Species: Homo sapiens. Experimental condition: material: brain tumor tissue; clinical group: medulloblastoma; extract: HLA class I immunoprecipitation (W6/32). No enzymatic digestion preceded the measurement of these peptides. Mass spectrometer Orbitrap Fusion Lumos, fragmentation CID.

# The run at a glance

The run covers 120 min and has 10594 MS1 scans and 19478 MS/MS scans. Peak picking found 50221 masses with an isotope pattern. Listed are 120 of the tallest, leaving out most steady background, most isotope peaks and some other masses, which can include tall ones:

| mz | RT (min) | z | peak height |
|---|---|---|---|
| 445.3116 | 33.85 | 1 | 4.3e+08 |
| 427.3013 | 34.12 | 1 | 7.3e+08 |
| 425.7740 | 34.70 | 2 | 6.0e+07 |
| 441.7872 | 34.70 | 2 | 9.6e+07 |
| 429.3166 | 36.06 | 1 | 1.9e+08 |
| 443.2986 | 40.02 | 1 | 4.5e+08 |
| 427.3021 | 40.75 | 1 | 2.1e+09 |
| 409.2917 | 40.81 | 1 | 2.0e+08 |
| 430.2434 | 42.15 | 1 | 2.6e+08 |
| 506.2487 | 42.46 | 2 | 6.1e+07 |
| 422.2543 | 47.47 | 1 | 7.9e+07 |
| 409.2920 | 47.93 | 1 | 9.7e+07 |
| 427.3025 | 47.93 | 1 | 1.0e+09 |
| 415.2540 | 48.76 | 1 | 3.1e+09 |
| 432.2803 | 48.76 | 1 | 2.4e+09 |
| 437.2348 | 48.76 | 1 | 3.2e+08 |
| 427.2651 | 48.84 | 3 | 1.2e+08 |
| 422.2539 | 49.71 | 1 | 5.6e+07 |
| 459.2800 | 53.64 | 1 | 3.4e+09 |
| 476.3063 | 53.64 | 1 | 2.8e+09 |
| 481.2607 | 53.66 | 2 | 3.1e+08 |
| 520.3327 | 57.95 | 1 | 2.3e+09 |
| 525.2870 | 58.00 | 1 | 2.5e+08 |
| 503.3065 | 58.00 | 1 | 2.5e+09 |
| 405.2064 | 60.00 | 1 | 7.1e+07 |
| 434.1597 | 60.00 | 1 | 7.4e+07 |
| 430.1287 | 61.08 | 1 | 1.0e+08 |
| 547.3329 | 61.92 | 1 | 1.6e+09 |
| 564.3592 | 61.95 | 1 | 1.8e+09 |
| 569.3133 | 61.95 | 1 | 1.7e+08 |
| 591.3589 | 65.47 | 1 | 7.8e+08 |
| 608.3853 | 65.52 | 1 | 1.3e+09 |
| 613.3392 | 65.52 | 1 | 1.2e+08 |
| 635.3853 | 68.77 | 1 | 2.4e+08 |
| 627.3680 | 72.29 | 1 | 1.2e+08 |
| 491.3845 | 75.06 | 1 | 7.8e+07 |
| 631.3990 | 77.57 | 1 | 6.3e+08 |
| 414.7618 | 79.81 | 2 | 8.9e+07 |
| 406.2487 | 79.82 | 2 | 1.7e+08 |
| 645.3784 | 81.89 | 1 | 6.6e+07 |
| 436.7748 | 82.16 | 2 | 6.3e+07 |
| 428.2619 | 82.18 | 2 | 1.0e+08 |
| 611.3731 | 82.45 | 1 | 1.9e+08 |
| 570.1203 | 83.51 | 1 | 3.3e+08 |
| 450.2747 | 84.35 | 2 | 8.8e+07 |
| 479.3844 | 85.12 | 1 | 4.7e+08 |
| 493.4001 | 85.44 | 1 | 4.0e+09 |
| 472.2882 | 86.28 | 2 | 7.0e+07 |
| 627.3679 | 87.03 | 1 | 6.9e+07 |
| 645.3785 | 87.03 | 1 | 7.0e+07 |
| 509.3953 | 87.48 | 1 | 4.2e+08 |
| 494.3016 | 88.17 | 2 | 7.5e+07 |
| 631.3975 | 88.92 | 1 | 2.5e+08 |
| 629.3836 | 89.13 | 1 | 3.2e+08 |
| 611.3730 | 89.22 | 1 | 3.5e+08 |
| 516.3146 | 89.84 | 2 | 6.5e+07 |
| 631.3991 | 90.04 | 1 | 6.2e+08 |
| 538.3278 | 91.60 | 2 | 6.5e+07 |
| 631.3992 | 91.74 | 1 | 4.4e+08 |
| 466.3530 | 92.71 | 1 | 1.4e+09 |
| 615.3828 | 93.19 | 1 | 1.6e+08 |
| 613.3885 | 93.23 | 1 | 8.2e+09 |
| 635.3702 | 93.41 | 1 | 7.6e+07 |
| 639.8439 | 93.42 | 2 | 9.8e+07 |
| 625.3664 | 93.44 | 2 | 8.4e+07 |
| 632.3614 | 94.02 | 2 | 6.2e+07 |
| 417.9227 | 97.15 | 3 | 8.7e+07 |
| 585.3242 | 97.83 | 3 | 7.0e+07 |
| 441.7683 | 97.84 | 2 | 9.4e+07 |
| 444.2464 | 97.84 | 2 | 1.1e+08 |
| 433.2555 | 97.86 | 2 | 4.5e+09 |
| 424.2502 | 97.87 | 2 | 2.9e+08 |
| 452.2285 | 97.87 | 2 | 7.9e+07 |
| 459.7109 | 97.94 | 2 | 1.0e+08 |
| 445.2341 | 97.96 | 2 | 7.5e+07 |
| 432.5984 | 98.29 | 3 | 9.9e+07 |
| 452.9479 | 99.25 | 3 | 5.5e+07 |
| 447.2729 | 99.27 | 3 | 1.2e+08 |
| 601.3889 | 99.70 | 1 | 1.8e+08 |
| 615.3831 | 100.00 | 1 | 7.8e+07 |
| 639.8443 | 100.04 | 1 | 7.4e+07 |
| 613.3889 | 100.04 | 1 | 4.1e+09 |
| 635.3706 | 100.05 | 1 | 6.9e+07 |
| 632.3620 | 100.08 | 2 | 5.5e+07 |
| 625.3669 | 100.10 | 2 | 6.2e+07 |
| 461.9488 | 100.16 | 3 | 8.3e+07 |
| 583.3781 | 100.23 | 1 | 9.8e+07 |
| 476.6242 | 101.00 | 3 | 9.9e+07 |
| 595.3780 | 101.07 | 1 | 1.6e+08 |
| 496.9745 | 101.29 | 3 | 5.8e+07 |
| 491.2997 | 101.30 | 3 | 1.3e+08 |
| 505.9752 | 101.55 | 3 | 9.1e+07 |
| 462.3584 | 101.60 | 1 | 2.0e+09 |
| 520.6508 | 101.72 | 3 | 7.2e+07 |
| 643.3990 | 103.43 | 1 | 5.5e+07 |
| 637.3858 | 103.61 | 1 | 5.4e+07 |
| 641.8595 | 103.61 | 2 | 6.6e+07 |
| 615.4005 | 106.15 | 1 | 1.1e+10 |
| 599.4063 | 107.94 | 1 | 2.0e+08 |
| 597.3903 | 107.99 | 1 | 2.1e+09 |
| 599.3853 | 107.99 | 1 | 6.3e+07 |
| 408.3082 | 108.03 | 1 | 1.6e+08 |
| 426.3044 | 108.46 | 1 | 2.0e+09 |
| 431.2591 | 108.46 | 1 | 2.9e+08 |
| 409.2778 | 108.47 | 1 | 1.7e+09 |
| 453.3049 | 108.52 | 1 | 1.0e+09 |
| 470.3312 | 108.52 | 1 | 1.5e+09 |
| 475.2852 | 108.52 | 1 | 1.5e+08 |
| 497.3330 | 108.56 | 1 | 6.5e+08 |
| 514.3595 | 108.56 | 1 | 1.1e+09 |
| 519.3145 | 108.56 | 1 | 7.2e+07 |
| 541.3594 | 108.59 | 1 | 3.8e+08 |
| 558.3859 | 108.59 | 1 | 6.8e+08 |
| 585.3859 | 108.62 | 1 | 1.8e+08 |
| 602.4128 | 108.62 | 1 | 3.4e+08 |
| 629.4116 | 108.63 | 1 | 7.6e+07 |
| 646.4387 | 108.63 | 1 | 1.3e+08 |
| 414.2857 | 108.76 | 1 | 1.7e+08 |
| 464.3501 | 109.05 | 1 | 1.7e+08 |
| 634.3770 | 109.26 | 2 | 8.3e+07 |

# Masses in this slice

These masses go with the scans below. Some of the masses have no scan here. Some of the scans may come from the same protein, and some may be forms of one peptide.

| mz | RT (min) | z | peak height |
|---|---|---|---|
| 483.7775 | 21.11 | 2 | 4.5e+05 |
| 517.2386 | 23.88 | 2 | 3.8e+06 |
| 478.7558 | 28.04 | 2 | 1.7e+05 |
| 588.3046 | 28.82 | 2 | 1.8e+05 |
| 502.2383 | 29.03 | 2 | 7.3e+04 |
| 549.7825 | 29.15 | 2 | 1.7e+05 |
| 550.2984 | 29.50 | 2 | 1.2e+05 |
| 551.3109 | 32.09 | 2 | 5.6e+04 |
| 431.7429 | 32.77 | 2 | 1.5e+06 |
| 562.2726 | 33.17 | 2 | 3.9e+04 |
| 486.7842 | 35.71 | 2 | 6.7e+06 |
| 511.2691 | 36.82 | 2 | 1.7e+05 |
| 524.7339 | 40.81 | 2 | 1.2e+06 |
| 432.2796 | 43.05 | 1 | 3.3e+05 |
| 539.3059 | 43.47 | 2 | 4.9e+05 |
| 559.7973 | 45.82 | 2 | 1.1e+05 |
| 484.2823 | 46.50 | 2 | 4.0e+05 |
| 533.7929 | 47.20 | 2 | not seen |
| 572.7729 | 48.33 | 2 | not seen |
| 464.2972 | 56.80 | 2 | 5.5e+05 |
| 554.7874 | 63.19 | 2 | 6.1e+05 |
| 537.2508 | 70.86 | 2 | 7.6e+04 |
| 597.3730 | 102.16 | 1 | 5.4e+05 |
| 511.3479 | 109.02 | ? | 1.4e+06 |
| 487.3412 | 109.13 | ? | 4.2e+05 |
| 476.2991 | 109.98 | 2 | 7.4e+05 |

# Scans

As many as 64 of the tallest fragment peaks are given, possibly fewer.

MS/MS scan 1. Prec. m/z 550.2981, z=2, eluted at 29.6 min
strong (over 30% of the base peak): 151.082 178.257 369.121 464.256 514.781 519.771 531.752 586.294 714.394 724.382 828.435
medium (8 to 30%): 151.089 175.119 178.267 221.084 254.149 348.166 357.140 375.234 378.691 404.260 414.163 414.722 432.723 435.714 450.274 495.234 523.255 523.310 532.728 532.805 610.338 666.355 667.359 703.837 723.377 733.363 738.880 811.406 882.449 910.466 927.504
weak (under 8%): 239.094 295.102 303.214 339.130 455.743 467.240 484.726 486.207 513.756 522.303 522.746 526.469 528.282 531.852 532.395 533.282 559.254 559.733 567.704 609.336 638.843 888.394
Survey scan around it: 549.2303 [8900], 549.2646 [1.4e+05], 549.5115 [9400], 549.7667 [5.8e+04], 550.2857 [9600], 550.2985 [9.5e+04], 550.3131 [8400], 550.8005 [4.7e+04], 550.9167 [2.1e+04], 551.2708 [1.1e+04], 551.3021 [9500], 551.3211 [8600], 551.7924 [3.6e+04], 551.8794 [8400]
Hits:
  ATVNYFTKR	almost certain
Marked peaks: y7^2+ 464.256, y6 828.435, y5 714.394, y8^2+ 514.781, y6-NH3 811.406, y7 927.504, y6^2+ 414.722, b3-H2O 254.149, y1 175.119, y3 404.260, y2 303.214, y7-NH3^2+ 455.743

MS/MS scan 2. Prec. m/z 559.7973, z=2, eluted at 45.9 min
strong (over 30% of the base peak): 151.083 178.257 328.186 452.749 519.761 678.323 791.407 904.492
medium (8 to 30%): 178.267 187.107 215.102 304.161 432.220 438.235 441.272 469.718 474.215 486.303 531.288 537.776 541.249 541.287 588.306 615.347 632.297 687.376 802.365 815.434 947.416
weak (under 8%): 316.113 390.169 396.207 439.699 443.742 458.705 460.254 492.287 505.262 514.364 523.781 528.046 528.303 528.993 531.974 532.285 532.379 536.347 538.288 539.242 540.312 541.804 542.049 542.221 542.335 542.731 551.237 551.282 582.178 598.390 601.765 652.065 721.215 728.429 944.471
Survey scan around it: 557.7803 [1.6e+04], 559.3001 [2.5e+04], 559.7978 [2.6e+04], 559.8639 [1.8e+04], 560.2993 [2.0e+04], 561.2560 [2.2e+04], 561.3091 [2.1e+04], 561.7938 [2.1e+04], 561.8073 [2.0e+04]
Hits:
  DVILM[Oxidation]VQER	almost certain
Marked peaks: y6 791.407, y7^2+ 452.749, y5 678.323, y7 904.492, b3 328.186, y4 531.288, b5 588.306, y3 432.220, a2 187.107, b6 687.376, b4 441.272, y2 304.161, b2 215.102, b7 815.434, b8 944.471, y6^2+ 396.207, p-NH3^2+ 551.282, y7-H2O^2+ 443.742

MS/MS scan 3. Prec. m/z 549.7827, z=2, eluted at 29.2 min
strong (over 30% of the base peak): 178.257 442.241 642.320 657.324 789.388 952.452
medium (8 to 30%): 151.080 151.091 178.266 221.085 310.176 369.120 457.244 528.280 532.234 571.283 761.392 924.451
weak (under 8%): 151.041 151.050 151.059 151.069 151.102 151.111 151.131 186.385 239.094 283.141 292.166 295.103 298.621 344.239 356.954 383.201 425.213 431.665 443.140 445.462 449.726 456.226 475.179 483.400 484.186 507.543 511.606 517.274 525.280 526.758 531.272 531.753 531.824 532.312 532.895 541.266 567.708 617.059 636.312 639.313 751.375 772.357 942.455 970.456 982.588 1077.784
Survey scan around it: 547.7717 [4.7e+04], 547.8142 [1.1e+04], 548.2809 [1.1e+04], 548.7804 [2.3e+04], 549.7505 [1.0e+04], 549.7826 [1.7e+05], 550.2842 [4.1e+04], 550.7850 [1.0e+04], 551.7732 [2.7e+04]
Hits:
  RVADEAFYK	almost certain
Marked peaks: b7 789.388, b4 442.241, y5 657.324, b8 952.452, b6 642.320, b5 571.283, y4 528.280, y2 310.176, y3 457.244, y8-H2O 924.451, a7 761.392, p-NH3^2+ 541.266, y5-H2O 639.313, y6 772.357, y8 942.455, y2-H2O 292.166, b4-NH3 425.213

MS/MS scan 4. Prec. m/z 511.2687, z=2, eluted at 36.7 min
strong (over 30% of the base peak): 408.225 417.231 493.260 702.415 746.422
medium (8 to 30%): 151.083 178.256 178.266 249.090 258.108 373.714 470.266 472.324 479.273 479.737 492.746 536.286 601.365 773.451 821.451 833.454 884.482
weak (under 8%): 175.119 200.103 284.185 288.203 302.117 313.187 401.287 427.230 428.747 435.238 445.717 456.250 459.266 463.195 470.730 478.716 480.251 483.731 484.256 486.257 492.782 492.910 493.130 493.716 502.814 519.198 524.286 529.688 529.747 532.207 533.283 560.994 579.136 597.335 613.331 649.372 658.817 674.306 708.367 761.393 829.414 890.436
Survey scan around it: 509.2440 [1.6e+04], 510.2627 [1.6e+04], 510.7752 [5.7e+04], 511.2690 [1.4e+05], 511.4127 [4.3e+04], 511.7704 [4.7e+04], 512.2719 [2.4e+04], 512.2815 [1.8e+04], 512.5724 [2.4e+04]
Hits:
  M[Oxidation]TATEALLR	almost certain
Marked peaks: y6 702.415, y7 773.451, b2 249.090, y5 601.365, y4 472.324, p-CH4SO^2+ 479.273, y2 288.203, b8-H2O 829.414, y3 401.287, b3-H2O 302.117, y1 175.119, y8-H2O^2+ 428.747, b5-H2O 532.207

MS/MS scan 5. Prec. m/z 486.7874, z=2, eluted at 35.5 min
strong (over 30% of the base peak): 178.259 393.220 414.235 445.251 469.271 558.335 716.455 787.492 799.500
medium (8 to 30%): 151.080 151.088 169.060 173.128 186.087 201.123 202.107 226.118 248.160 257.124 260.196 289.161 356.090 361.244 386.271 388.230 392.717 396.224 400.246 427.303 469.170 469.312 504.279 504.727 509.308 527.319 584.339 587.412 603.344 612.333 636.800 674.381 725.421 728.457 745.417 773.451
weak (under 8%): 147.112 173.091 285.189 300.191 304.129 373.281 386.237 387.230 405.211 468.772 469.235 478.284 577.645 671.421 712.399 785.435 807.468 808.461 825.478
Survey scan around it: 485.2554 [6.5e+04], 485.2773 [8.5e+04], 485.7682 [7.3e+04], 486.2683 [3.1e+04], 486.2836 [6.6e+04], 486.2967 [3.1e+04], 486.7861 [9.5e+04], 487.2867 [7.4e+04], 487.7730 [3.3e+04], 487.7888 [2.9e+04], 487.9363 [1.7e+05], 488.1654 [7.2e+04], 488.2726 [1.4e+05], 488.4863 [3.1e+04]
Hits:
  GQAEIIITK	almost certain
Marked peaks: y7 787.492, y6 716.455, y5 587.412, b2 186.087, y2 248.160, y3 361.244, b3 257.124, b7 725.421, b6 612.333, b2-NH3 169.060, b8-H2O 808.461, y1 147.112
Probably co-isolated: ATAGIIGVNR/2 at m/z 486.28, with b2 173.091, y2 289.161, y3 388.230, b5 414.235, y4 445.251, b6 527.319, y5 558.335, b7 584.339, y6 671.421

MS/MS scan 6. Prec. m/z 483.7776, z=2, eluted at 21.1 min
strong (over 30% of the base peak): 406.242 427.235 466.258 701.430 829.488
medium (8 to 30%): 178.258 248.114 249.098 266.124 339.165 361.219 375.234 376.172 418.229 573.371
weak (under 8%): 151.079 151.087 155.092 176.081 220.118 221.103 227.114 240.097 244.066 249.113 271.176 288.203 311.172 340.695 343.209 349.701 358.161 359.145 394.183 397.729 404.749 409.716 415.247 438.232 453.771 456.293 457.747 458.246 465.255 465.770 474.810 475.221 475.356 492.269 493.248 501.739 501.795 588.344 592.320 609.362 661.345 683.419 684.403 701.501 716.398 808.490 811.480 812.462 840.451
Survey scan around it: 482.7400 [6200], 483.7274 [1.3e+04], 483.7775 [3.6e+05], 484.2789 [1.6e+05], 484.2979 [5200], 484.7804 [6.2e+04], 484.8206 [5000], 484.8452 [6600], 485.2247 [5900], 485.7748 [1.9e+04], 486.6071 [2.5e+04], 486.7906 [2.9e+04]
Hits:
  HQQVVSRI	almost certain
Marked peaks: y6 701.430, y7-H2O^2+ 406.242, y7 829.488, b2-NH3 249.098, y5 573.371, b2 266.124, y3 375.234, b7^2+ 418.229, b3-H2O 376.172, b2-H2O 248.114, b7-NH3^2+ 409.716, b5 592.320, b4 493.248, y6-NH3 684.403, y6-H2O 683.419, y7^2+ 415.247, y2 288.203, y7-NH3 812.462, y4-H2O 456.293, b3 394.183, a4 465.255, int(VSR) 343.209, y2-NH3 271.176, b6-H2O 661.345, y7-H2O 811.480

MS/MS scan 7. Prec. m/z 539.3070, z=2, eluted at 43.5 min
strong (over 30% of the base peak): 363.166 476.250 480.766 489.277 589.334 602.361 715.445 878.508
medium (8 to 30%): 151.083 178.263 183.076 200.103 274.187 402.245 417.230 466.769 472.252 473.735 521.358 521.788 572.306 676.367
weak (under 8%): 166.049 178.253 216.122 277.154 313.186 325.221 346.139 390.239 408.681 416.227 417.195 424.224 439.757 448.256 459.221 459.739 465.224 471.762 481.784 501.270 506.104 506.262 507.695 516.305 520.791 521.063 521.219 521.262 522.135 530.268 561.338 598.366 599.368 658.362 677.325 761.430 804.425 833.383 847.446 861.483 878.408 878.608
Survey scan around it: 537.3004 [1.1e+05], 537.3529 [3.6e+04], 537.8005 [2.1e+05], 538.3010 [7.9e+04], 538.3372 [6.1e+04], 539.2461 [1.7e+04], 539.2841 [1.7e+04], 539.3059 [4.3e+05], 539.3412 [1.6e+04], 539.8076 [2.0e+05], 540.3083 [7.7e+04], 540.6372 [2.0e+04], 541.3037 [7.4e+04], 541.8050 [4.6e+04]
Hits:
  AQYLISQRV	almost certain
Marked peaks: y4 489.277, b8^2+ 480.766, y7 878.508, y5 602.361, b5 589.334, y6 715.445, b4 476.250, b3 363.166, y3 402.245, b2 200.103, y4-NH3 472.252, b6 676.367, b5-NH3 572.306, y2 274.187, b2-NH3 183.076, b7 804.425, a5 561.338, a4 448.256, b4-NH3 459.221, y7-NH3 861.483, b8-H2O^2+ 471.762, y7^2+ 439.757, int(YL) 277.154, b6-H2O 658.362, int(YLI) 390.239, b3-NH3 346.139

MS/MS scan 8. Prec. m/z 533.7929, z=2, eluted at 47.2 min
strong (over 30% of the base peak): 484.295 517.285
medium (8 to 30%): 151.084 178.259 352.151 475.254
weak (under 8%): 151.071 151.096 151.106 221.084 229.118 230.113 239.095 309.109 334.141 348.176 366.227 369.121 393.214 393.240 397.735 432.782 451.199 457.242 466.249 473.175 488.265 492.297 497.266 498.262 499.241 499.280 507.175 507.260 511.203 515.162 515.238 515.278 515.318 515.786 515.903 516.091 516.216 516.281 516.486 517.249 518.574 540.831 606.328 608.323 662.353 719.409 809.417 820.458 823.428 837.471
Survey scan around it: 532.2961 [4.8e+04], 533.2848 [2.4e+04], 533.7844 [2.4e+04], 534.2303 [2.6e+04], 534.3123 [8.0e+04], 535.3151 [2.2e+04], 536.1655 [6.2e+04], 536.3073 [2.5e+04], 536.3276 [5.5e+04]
Hits:
  TQKTFLTEV	highly likely
Marked peaks: b8^2+ 475.254, y7 837.471, b6 719.409, b8-H2O^2+ 466.249, b7 820.458, y2-H2O 229.118, y3 348.176, b2 230.113, b5 606.328, y5 608.323

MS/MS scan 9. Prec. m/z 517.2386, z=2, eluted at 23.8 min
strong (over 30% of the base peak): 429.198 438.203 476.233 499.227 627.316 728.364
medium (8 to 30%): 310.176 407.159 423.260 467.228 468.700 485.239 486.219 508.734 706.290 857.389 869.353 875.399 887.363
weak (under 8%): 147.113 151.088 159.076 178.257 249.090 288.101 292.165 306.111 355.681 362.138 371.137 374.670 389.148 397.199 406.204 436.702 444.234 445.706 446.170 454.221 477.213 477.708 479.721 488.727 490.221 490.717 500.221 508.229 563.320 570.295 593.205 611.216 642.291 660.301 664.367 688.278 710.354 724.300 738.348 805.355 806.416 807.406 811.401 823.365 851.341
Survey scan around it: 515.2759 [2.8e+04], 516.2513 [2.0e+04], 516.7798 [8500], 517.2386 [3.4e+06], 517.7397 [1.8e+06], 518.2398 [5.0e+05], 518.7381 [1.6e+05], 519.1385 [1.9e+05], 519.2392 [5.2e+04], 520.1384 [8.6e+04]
Hits:
  DQYGM[Oxidation]LYK	almost certain
Marked peaks: y5 627.316, y2 310.176, b7 887.363, b7-H2O 869.353, p-CH4SO^2+ 485.239, b6-H2O 706.290, y3 423.260, b3 407.159, b3-H2O 389.148, b6 724.300, b5-H2O 593.205, y4 570.295, b5 611.216, y1 147.113, y2-H2O 292.165, b4-H2O 446.170, b7-CH4SO 823.365, p-H2O^2+ 508.229, b6-CH4SO 660.301, y5-CH4SO 563.320

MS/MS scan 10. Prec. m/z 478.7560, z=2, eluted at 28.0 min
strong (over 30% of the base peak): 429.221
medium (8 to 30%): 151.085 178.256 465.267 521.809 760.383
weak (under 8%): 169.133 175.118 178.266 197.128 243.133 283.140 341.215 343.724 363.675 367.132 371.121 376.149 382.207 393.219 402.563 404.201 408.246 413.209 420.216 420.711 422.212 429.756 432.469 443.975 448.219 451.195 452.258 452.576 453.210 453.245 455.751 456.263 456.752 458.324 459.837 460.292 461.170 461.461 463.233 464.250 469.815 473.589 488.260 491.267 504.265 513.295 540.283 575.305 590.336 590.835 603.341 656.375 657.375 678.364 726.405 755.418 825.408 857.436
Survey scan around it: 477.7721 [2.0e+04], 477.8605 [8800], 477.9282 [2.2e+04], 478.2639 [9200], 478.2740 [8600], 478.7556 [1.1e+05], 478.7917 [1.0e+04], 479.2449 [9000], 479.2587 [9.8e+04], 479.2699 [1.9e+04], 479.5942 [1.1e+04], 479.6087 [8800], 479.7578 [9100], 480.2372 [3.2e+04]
Hits:
  VPGQAKDEL	almost certain
Marked peaks: y8^2+ 429.221, y7 760.383, y5 575.305, y8 857.436, b8^2+ 413.209, b8 825.408, b2 197.128, y8-NH3^2+ 420.711, y8-H2O^2+ 420.216, b8-H2O^2+ 404.201, y2-H2O 243.133, y4 504.265, b4 382.207, b5 453.245, a2 169.133, int(PGQ) 283.140

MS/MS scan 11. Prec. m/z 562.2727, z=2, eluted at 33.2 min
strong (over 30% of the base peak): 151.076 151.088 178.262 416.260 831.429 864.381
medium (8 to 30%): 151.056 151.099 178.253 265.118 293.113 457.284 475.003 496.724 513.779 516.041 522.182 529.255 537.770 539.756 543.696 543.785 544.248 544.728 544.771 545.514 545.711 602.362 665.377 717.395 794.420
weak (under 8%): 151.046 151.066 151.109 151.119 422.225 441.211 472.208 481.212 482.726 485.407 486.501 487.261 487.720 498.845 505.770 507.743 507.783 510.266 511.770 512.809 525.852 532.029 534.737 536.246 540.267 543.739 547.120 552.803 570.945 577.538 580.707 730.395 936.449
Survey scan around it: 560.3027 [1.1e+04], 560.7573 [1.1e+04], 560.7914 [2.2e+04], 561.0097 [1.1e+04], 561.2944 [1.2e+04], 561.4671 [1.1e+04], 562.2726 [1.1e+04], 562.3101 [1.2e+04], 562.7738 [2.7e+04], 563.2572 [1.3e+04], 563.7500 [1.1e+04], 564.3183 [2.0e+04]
Hits:
  YENDSVRQL	almost certain
Marked peaks: y7 831.429, y3 416.260, b7 864.381, b2 293.113, a2 265.118, b8^2+ 496.724, y5 602.362, b4 522.182, b8-H2O^2+ 487.720

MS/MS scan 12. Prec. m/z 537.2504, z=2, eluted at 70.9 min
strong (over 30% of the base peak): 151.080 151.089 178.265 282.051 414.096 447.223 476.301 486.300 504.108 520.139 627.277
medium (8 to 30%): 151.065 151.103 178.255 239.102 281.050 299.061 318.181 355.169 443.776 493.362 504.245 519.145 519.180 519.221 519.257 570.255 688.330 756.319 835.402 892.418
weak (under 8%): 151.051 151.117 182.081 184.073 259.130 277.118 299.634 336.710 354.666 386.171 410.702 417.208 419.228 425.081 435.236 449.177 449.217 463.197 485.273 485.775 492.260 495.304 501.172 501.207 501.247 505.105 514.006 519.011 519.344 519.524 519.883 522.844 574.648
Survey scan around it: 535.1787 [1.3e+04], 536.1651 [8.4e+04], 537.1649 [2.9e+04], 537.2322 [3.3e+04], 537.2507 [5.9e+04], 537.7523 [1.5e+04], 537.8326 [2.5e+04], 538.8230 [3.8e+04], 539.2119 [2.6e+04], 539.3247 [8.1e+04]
Hits:
  AVFEGPSFGY	almost certain
Marked peaks: y6 627.277, b4 447.223, y7 756.319, b3 318.181, b5 504.245, b9 892.418, y5 570.255, b7 688.330, y2 239.102, b8 835.402, y3 386.171, a4 419.228, y1 182.081

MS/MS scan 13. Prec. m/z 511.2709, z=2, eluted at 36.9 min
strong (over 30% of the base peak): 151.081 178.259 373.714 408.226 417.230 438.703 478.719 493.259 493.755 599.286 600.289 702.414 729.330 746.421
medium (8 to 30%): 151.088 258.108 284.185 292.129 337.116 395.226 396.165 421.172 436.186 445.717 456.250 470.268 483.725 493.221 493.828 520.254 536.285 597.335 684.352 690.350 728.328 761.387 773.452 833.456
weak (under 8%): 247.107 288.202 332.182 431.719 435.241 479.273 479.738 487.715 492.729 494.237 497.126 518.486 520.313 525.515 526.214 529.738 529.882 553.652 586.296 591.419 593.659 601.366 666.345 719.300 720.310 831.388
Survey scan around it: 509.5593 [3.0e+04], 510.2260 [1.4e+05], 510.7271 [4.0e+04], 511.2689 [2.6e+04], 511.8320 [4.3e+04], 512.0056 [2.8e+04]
The same precursor as scan 4 and at about the same time. The peaks in common include that scan's y2, y5, y6 and y7.
Hits:
  M[Oxidation]TATEALLR	highly likely
Marked peaks: y6 702.414, b4 421.172, a3 292.129, y7 773.452, y2 288.202, p-CH4SO^2+ 479.273, y5 601.366

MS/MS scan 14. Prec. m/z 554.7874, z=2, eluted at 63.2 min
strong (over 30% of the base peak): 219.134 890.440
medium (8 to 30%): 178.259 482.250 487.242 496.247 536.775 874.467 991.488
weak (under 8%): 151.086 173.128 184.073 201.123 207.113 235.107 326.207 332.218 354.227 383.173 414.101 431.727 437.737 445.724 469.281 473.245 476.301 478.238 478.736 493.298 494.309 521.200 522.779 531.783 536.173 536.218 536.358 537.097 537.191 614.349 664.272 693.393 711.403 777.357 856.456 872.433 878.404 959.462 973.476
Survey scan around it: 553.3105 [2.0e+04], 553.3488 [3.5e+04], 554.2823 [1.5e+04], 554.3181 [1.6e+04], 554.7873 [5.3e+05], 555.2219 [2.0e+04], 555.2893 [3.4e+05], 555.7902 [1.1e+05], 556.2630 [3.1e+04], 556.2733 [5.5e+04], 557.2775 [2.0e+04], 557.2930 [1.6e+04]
Hits:
  SFYEHIITV	almost certain
Marked peaks: b7 890.440, y2 219.134, b8^2+ 496.247, b8 991.488, y7 874.467, b8-H2O^2+ 487.242, a2 207.113, b6 777.357, b8-H2O 973.476, y7-H2O 856.456, b2 235.107, y2-H2O 201.123, b5 664.272, y6 711.403, y7^2+ 437.737, y3 332.218, y6-H2O 693.393, b7-H2O 872.433, b7^2+ 445.724

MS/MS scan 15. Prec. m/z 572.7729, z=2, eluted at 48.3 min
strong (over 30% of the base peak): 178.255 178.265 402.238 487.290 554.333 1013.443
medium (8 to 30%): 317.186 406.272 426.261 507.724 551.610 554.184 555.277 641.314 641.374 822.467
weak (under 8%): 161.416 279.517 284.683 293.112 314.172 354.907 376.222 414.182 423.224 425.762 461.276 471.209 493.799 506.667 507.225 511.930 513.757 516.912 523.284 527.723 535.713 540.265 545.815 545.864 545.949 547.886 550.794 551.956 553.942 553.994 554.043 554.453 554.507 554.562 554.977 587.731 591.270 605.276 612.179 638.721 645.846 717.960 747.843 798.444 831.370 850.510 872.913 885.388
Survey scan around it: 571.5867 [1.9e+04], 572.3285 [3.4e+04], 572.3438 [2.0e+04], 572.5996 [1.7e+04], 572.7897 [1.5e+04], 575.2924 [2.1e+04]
Hits:
  VVDPETDEQL	highly likely
Marked peaks: b9 1013.443, b6 641.314, b5 540.265, b3 314.172, b8 885.388, y5 605.276, y7 831.370

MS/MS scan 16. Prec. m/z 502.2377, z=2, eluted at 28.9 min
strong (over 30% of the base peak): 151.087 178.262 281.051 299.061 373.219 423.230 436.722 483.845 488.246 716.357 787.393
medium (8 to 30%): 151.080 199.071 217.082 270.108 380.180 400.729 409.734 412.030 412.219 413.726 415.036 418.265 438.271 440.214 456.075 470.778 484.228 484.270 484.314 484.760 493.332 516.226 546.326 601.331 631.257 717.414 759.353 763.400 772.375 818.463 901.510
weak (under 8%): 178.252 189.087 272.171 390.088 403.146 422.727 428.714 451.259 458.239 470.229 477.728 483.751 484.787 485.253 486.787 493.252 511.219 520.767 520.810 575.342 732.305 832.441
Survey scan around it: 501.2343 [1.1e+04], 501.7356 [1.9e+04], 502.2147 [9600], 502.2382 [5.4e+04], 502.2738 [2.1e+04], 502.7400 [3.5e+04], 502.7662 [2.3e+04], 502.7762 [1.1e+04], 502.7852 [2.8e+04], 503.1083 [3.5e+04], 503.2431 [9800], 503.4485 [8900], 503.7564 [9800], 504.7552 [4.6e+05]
Hits:
  DTADLDTPR	almost certain
Marked peaks: y7 787.393, y4 488.246, y3 373.219, y6 716.357, b5 516.226, b6 631.257, y5 601.331, b3-H2O 270.108, b2-H2O 199.071, b2 217.082, a2 189.087, b4 403.146, b7 732.305, y2 272.171

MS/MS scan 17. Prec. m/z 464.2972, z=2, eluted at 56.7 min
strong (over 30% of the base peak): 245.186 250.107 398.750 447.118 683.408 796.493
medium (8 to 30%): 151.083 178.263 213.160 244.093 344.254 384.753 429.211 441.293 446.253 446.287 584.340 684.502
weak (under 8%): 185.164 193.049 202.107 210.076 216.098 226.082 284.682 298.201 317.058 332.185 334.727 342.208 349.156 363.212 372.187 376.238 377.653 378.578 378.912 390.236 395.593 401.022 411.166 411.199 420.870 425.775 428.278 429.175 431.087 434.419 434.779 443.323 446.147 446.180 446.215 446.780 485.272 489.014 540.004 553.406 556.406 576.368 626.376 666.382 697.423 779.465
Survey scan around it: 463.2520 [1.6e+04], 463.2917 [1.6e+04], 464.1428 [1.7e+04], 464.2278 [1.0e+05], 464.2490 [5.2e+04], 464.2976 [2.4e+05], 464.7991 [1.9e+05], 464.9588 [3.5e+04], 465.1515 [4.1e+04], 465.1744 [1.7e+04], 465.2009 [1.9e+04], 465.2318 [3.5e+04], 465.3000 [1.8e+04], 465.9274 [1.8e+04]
Hits:
  NEKIVVLL	almost certain
Marked peaks: b7 796.493, b6 683.408, b7^2+ 398.750, y2 245.186, b5 584.340, y6 684.502, y3 344.254, int(IV) 213.160, b2 244.093, b4 485.272, b7-NH3^2+ 390.236, b2-H2O 226.082, b6-NH3 666.382, b6^2+ 342.208, y4 443.323, b7-NH3 779.465, b3 372.187, y5 556.406, int(IV-CO) 185.164, a2 216.098

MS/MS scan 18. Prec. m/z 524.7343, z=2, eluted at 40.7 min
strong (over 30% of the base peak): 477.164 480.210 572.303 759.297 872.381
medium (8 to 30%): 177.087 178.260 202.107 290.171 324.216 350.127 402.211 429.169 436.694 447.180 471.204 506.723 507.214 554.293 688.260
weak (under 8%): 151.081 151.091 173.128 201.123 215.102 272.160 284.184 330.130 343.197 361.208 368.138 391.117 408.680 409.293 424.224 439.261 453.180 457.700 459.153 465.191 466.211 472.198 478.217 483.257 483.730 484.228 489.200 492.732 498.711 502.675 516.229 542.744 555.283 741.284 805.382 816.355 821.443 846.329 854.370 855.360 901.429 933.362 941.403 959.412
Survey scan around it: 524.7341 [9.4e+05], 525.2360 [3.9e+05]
Hits:
  VDDM[Oxidation]PNALSA	almost certain
Marked peaks: b8 872.381, b4 477.164, y6 572.303, b7 759.297, y2 177.087, y3 290.171, y6-H2O 554.293, b6 688.260, b8-H2O 854.370, b9 959.412, y8-H2O 816.355, int(LS) 201.123, b8-NH3 855.360, y4 361.208, p-CH4SO^2+ 492.732, b4-H2O 459.153, b3 330.130, b9-H2O 941.403, y3-H2O 272.160, b7-H2O 741.284, b2 215.102, int(PNALS) 483.257, y4-H2O 343.197, int(LS-CO) 173.128

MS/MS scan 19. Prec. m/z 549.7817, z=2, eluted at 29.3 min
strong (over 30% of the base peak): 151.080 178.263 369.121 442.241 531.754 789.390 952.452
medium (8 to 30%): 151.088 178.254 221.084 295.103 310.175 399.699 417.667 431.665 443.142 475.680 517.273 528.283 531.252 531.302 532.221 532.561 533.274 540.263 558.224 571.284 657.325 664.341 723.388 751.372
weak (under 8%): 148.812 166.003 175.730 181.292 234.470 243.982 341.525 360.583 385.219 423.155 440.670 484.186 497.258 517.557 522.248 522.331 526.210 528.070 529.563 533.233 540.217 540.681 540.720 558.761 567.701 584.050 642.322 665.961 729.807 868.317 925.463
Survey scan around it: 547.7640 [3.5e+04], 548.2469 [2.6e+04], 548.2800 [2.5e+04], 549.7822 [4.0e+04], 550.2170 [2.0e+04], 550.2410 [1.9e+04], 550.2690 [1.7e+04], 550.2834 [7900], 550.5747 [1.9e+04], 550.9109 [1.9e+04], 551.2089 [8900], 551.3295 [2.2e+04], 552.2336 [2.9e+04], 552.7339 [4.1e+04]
The same precursor as scan 3 and at about the same time. Shared peaks include scan 3's b4, b5, b6, b7, b8, y2, y4 and y5.
Hits:
  RVADEAFYK	almost certain
Marked peaks: b7 789.390, b4 442.241, b8 952.452, y5 657.325, y4 528.283, y2 310.175, b5 571.284, b6 642.322

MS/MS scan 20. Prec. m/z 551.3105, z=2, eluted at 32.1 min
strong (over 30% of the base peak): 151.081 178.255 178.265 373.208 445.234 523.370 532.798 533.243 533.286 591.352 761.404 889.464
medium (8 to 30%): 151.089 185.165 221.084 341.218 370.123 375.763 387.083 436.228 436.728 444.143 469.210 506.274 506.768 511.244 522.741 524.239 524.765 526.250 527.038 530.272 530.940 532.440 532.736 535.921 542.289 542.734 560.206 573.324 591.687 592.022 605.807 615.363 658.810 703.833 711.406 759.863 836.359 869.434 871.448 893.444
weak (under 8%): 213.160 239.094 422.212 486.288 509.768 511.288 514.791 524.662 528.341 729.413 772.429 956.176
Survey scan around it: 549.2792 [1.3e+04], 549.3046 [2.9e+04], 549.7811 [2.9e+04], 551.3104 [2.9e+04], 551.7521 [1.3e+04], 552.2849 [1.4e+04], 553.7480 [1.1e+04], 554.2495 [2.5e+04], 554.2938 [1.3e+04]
Hits:
  VIQTSSLPEK	almost certain
Marked peaks: y8 889.464, y3 373.208, y7 761.404, y8^2+ 445.234, y5 573.324, y8-H2O 871.448, b3 341.218, y8-H2O^2+ 436.228, b7-H2O 711.406, a2 185.165, b5-H2O 511.288, b7 729.413, y4 486.288, b2 213.160

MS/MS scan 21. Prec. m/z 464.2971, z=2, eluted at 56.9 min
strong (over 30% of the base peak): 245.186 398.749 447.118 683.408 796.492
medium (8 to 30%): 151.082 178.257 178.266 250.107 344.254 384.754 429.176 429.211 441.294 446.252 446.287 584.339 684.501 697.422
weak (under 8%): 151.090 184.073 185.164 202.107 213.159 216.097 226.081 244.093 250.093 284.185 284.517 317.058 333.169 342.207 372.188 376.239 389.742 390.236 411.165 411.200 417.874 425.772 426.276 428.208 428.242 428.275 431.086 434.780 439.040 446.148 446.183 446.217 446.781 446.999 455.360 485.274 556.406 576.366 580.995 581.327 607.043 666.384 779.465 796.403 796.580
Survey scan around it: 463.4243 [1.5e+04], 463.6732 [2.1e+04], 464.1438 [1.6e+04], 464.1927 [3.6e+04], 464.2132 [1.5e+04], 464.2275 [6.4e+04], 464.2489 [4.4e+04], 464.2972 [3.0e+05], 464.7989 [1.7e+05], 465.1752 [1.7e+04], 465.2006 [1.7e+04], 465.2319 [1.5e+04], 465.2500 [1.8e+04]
The same precursor as scan 17 and at about the same time. Recurring here: scan 17's b6, b6^2+, b7, b7^2+, y2, y3, y5 and y6.
Hits:
  NEKIVVLL	almost certain
Marked peaks: b7 796.492, b7^2+ 398.749, b6 683.408, y2 245.186, b5 584.339, y6 684.501, y3 344.254, b2 244.093, int(IV) 213.159, b4 485.274, b7-NH3^2+ 390.236, b7-NH3 779.465, b6-NH3 666.384, int(IV-CO) 185.164, b2-H2O 226.081, b7-H2O^2+ 389.742, b3 372.188, a2 216.097, b6^2+ 342.207, y5 556.406

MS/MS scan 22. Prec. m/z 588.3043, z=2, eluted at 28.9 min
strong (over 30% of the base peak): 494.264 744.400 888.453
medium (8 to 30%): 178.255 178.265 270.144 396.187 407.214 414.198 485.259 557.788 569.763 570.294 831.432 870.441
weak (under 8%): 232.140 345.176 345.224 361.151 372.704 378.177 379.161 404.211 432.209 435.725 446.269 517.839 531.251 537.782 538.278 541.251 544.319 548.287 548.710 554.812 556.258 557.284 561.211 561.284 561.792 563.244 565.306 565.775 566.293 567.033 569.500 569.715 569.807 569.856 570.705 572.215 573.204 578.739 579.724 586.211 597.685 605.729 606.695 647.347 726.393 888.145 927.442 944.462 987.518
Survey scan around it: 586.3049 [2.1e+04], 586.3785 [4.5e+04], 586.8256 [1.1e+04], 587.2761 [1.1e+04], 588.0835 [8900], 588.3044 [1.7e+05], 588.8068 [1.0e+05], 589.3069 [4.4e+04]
Hits:
  TSVGSPSNTIGR	almost certain
Marked peaks: y7 744.400, y9 888.453, y10^2+ 494.264, y10-H2O^2+ 485.259, y8 831.432, y8-H2O^2+ 407.214, b5-H2O 414.198, b3-H2O 270.144, y9-H2O 870.441, y2 232.140, b5 432.209, y10 987.518, b4 345.176, y3 345.224, y9-H2O^2+ 435.725, y6 647.347, y11^2+ 537.782, b10 944.462, y7-H2O 726.393, y7^2+ 372.704, a5 404.211, b10-NH3 927.442, y4 446.269

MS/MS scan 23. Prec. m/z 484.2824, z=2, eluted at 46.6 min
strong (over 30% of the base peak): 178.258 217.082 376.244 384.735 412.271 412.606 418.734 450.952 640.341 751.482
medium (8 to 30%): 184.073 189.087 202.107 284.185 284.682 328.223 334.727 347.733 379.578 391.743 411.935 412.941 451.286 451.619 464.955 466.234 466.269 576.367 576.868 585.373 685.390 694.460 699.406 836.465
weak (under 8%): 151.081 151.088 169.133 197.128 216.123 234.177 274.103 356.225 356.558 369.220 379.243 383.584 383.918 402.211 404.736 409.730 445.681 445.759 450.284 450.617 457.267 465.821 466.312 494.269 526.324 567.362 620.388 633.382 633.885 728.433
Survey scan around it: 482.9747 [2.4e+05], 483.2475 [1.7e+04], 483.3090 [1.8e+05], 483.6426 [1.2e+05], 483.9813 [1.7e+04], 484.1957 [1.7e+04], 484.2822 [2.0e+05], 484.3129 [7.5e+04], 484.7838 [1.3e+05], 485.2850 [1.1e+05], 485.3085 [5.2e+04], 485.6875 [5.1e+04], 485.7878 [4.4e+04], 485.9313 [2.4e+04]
Hits:
  SEGPLRPVL	almost certain
Marked peaks: y7 751.482, y7^2+ 376.244, b8^2+ 418.734, b6 640.341, b2 217.082, y3 328.223, y6 694.460, a2 189.087, b5-H2O 466.234, y6^2+ 347.733, b8 836.465, b3 274.103, y4-H2O 466.312, b8-H2O^2+ 409.730

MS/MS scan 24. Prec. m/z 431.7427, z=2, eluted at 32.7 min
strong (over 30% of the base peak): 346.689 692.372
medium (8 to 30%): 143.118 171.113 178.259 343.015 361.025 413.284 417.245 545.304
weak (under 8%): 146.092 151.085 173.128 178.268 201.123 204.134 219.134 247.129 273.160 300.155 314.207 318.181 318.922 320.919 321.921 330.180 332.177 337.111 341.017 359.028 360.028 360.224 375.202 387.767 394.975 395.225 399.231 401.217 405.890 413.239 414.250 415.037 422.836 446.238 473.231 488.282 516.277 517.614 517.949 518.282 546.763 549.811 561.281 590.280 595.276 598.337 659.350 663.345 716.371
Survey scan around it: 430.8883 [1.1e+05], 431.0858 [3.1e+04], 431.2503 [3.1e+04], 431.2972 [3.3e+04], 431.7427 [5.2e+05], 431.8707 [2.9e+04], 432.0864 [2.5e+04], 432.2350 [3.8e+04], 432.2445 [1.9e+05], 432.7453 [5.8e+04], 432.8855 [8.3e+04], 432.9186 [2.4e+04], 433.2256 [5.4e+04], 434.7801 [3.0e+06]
Hits:
  AVFGAGGVGK	almost certain
Marked peaks: y8 692.372, y8^2+ 346.689, y7 545.304, a2 143.118, b2 171.113, y5 417.245, b3 318.181, b5 446.238, b8 659.350, y6 488.282, y2 204.134, b4 375.202, y4 360.224, b9 716.371

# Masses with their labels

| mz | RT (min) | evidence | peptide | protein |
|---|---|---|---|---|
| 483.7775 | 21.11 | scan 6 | HQQVVSRI | NHERF1 |
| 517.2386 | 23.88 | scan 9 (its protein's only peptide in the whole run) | DQYGM[Oxidation]LYK | ATXN1L (rests on one peptide) |
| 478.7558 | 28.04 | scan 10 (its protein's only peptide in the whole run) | VPGQAKDEL | CALR (rests on one peptide) |
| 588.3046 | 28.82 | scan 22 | TSVGSPSNTIGR | CLASP1 |
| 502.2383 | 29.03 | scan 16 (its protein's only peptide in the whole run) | DTADLDTPR | RASL12 (rests on one peptide) |
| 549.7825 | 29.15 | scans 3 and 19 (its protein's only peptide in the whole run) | RVADEAFYK | CLTA (rests on one peptide) |
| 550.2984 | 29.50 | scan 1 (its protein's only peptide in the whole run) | ATVNYFTKR | GABRA1 (or a close relative) (rests on one peptide) |
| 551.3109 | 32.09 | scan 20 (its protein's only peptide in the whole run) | VIQTSSLPEK | LRRC49 (rests on one peptide) |
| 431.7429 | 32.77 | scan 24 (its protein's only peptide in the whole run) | AVFGAGGVGK | DIRAS2 (rests on one peptide) |
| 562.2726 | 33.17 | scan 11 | YENDSVRQL | DTNA |
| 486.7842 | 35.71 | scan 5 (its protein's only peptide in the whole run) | GQAEIIITK | ZHX3 (rests on one peptide) |
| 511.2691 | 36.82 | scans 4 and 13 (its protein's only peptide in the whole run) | M[Oxidation]TATEALLR | DLK1 (rests on one peptide) |
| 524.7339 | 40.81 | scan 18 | VDDM[Oxidation]PNALSA | HBA1 (or a close relative) |
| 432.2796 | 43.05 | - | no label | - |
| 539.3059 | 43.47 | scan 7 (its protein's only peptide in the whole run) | AQYLISQRV | NOVA2 (rests on one peptide) |
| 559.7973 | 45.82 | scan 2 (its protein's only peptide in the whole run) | DVILM[Oxidation]VQER | KLHL7 (rests on one peptide) |
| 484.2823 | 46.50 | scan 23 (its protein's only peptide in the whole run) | SEGPLRPVL | ZNF451 (rests on one peptide) |
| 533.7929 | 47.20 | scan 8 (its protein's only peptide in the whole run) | TQKTFLTEV | LIMK2 (rests on one peptide) |
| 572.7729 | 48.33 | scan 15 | VVDPETDEQL | NHERF1 |
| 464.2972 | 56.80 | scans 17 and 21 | NEKIVVLL | PSME1 |
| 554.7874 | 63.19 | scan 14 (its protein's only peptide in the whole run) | SFYEHIITV | DCAF12 (rests on one peptide) |
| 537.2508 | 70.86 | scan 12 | AVFEGPSFGY | DTNA (or a close relative) |
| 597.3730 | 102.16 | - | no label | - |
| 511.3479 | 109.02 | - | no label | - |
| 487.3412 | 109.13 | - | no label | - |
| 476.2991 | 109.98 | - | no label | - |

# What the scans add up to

- Scans 6 and 15: 2 peptides of Na(+)/H(+) exchange regulatory cofactor NHE-RF1 (NHERF1, O14745). These scans cover residues 72-79 and 90-99 of its 358 residues.
- Scans 11 and 12: 2 peptides of Dystrobrevin alpha (DTNA, Q9Y4J8). These scans cover residues 180-189 and 710-718 of its 743 residues. 1 of the peptides could also come from a close relative.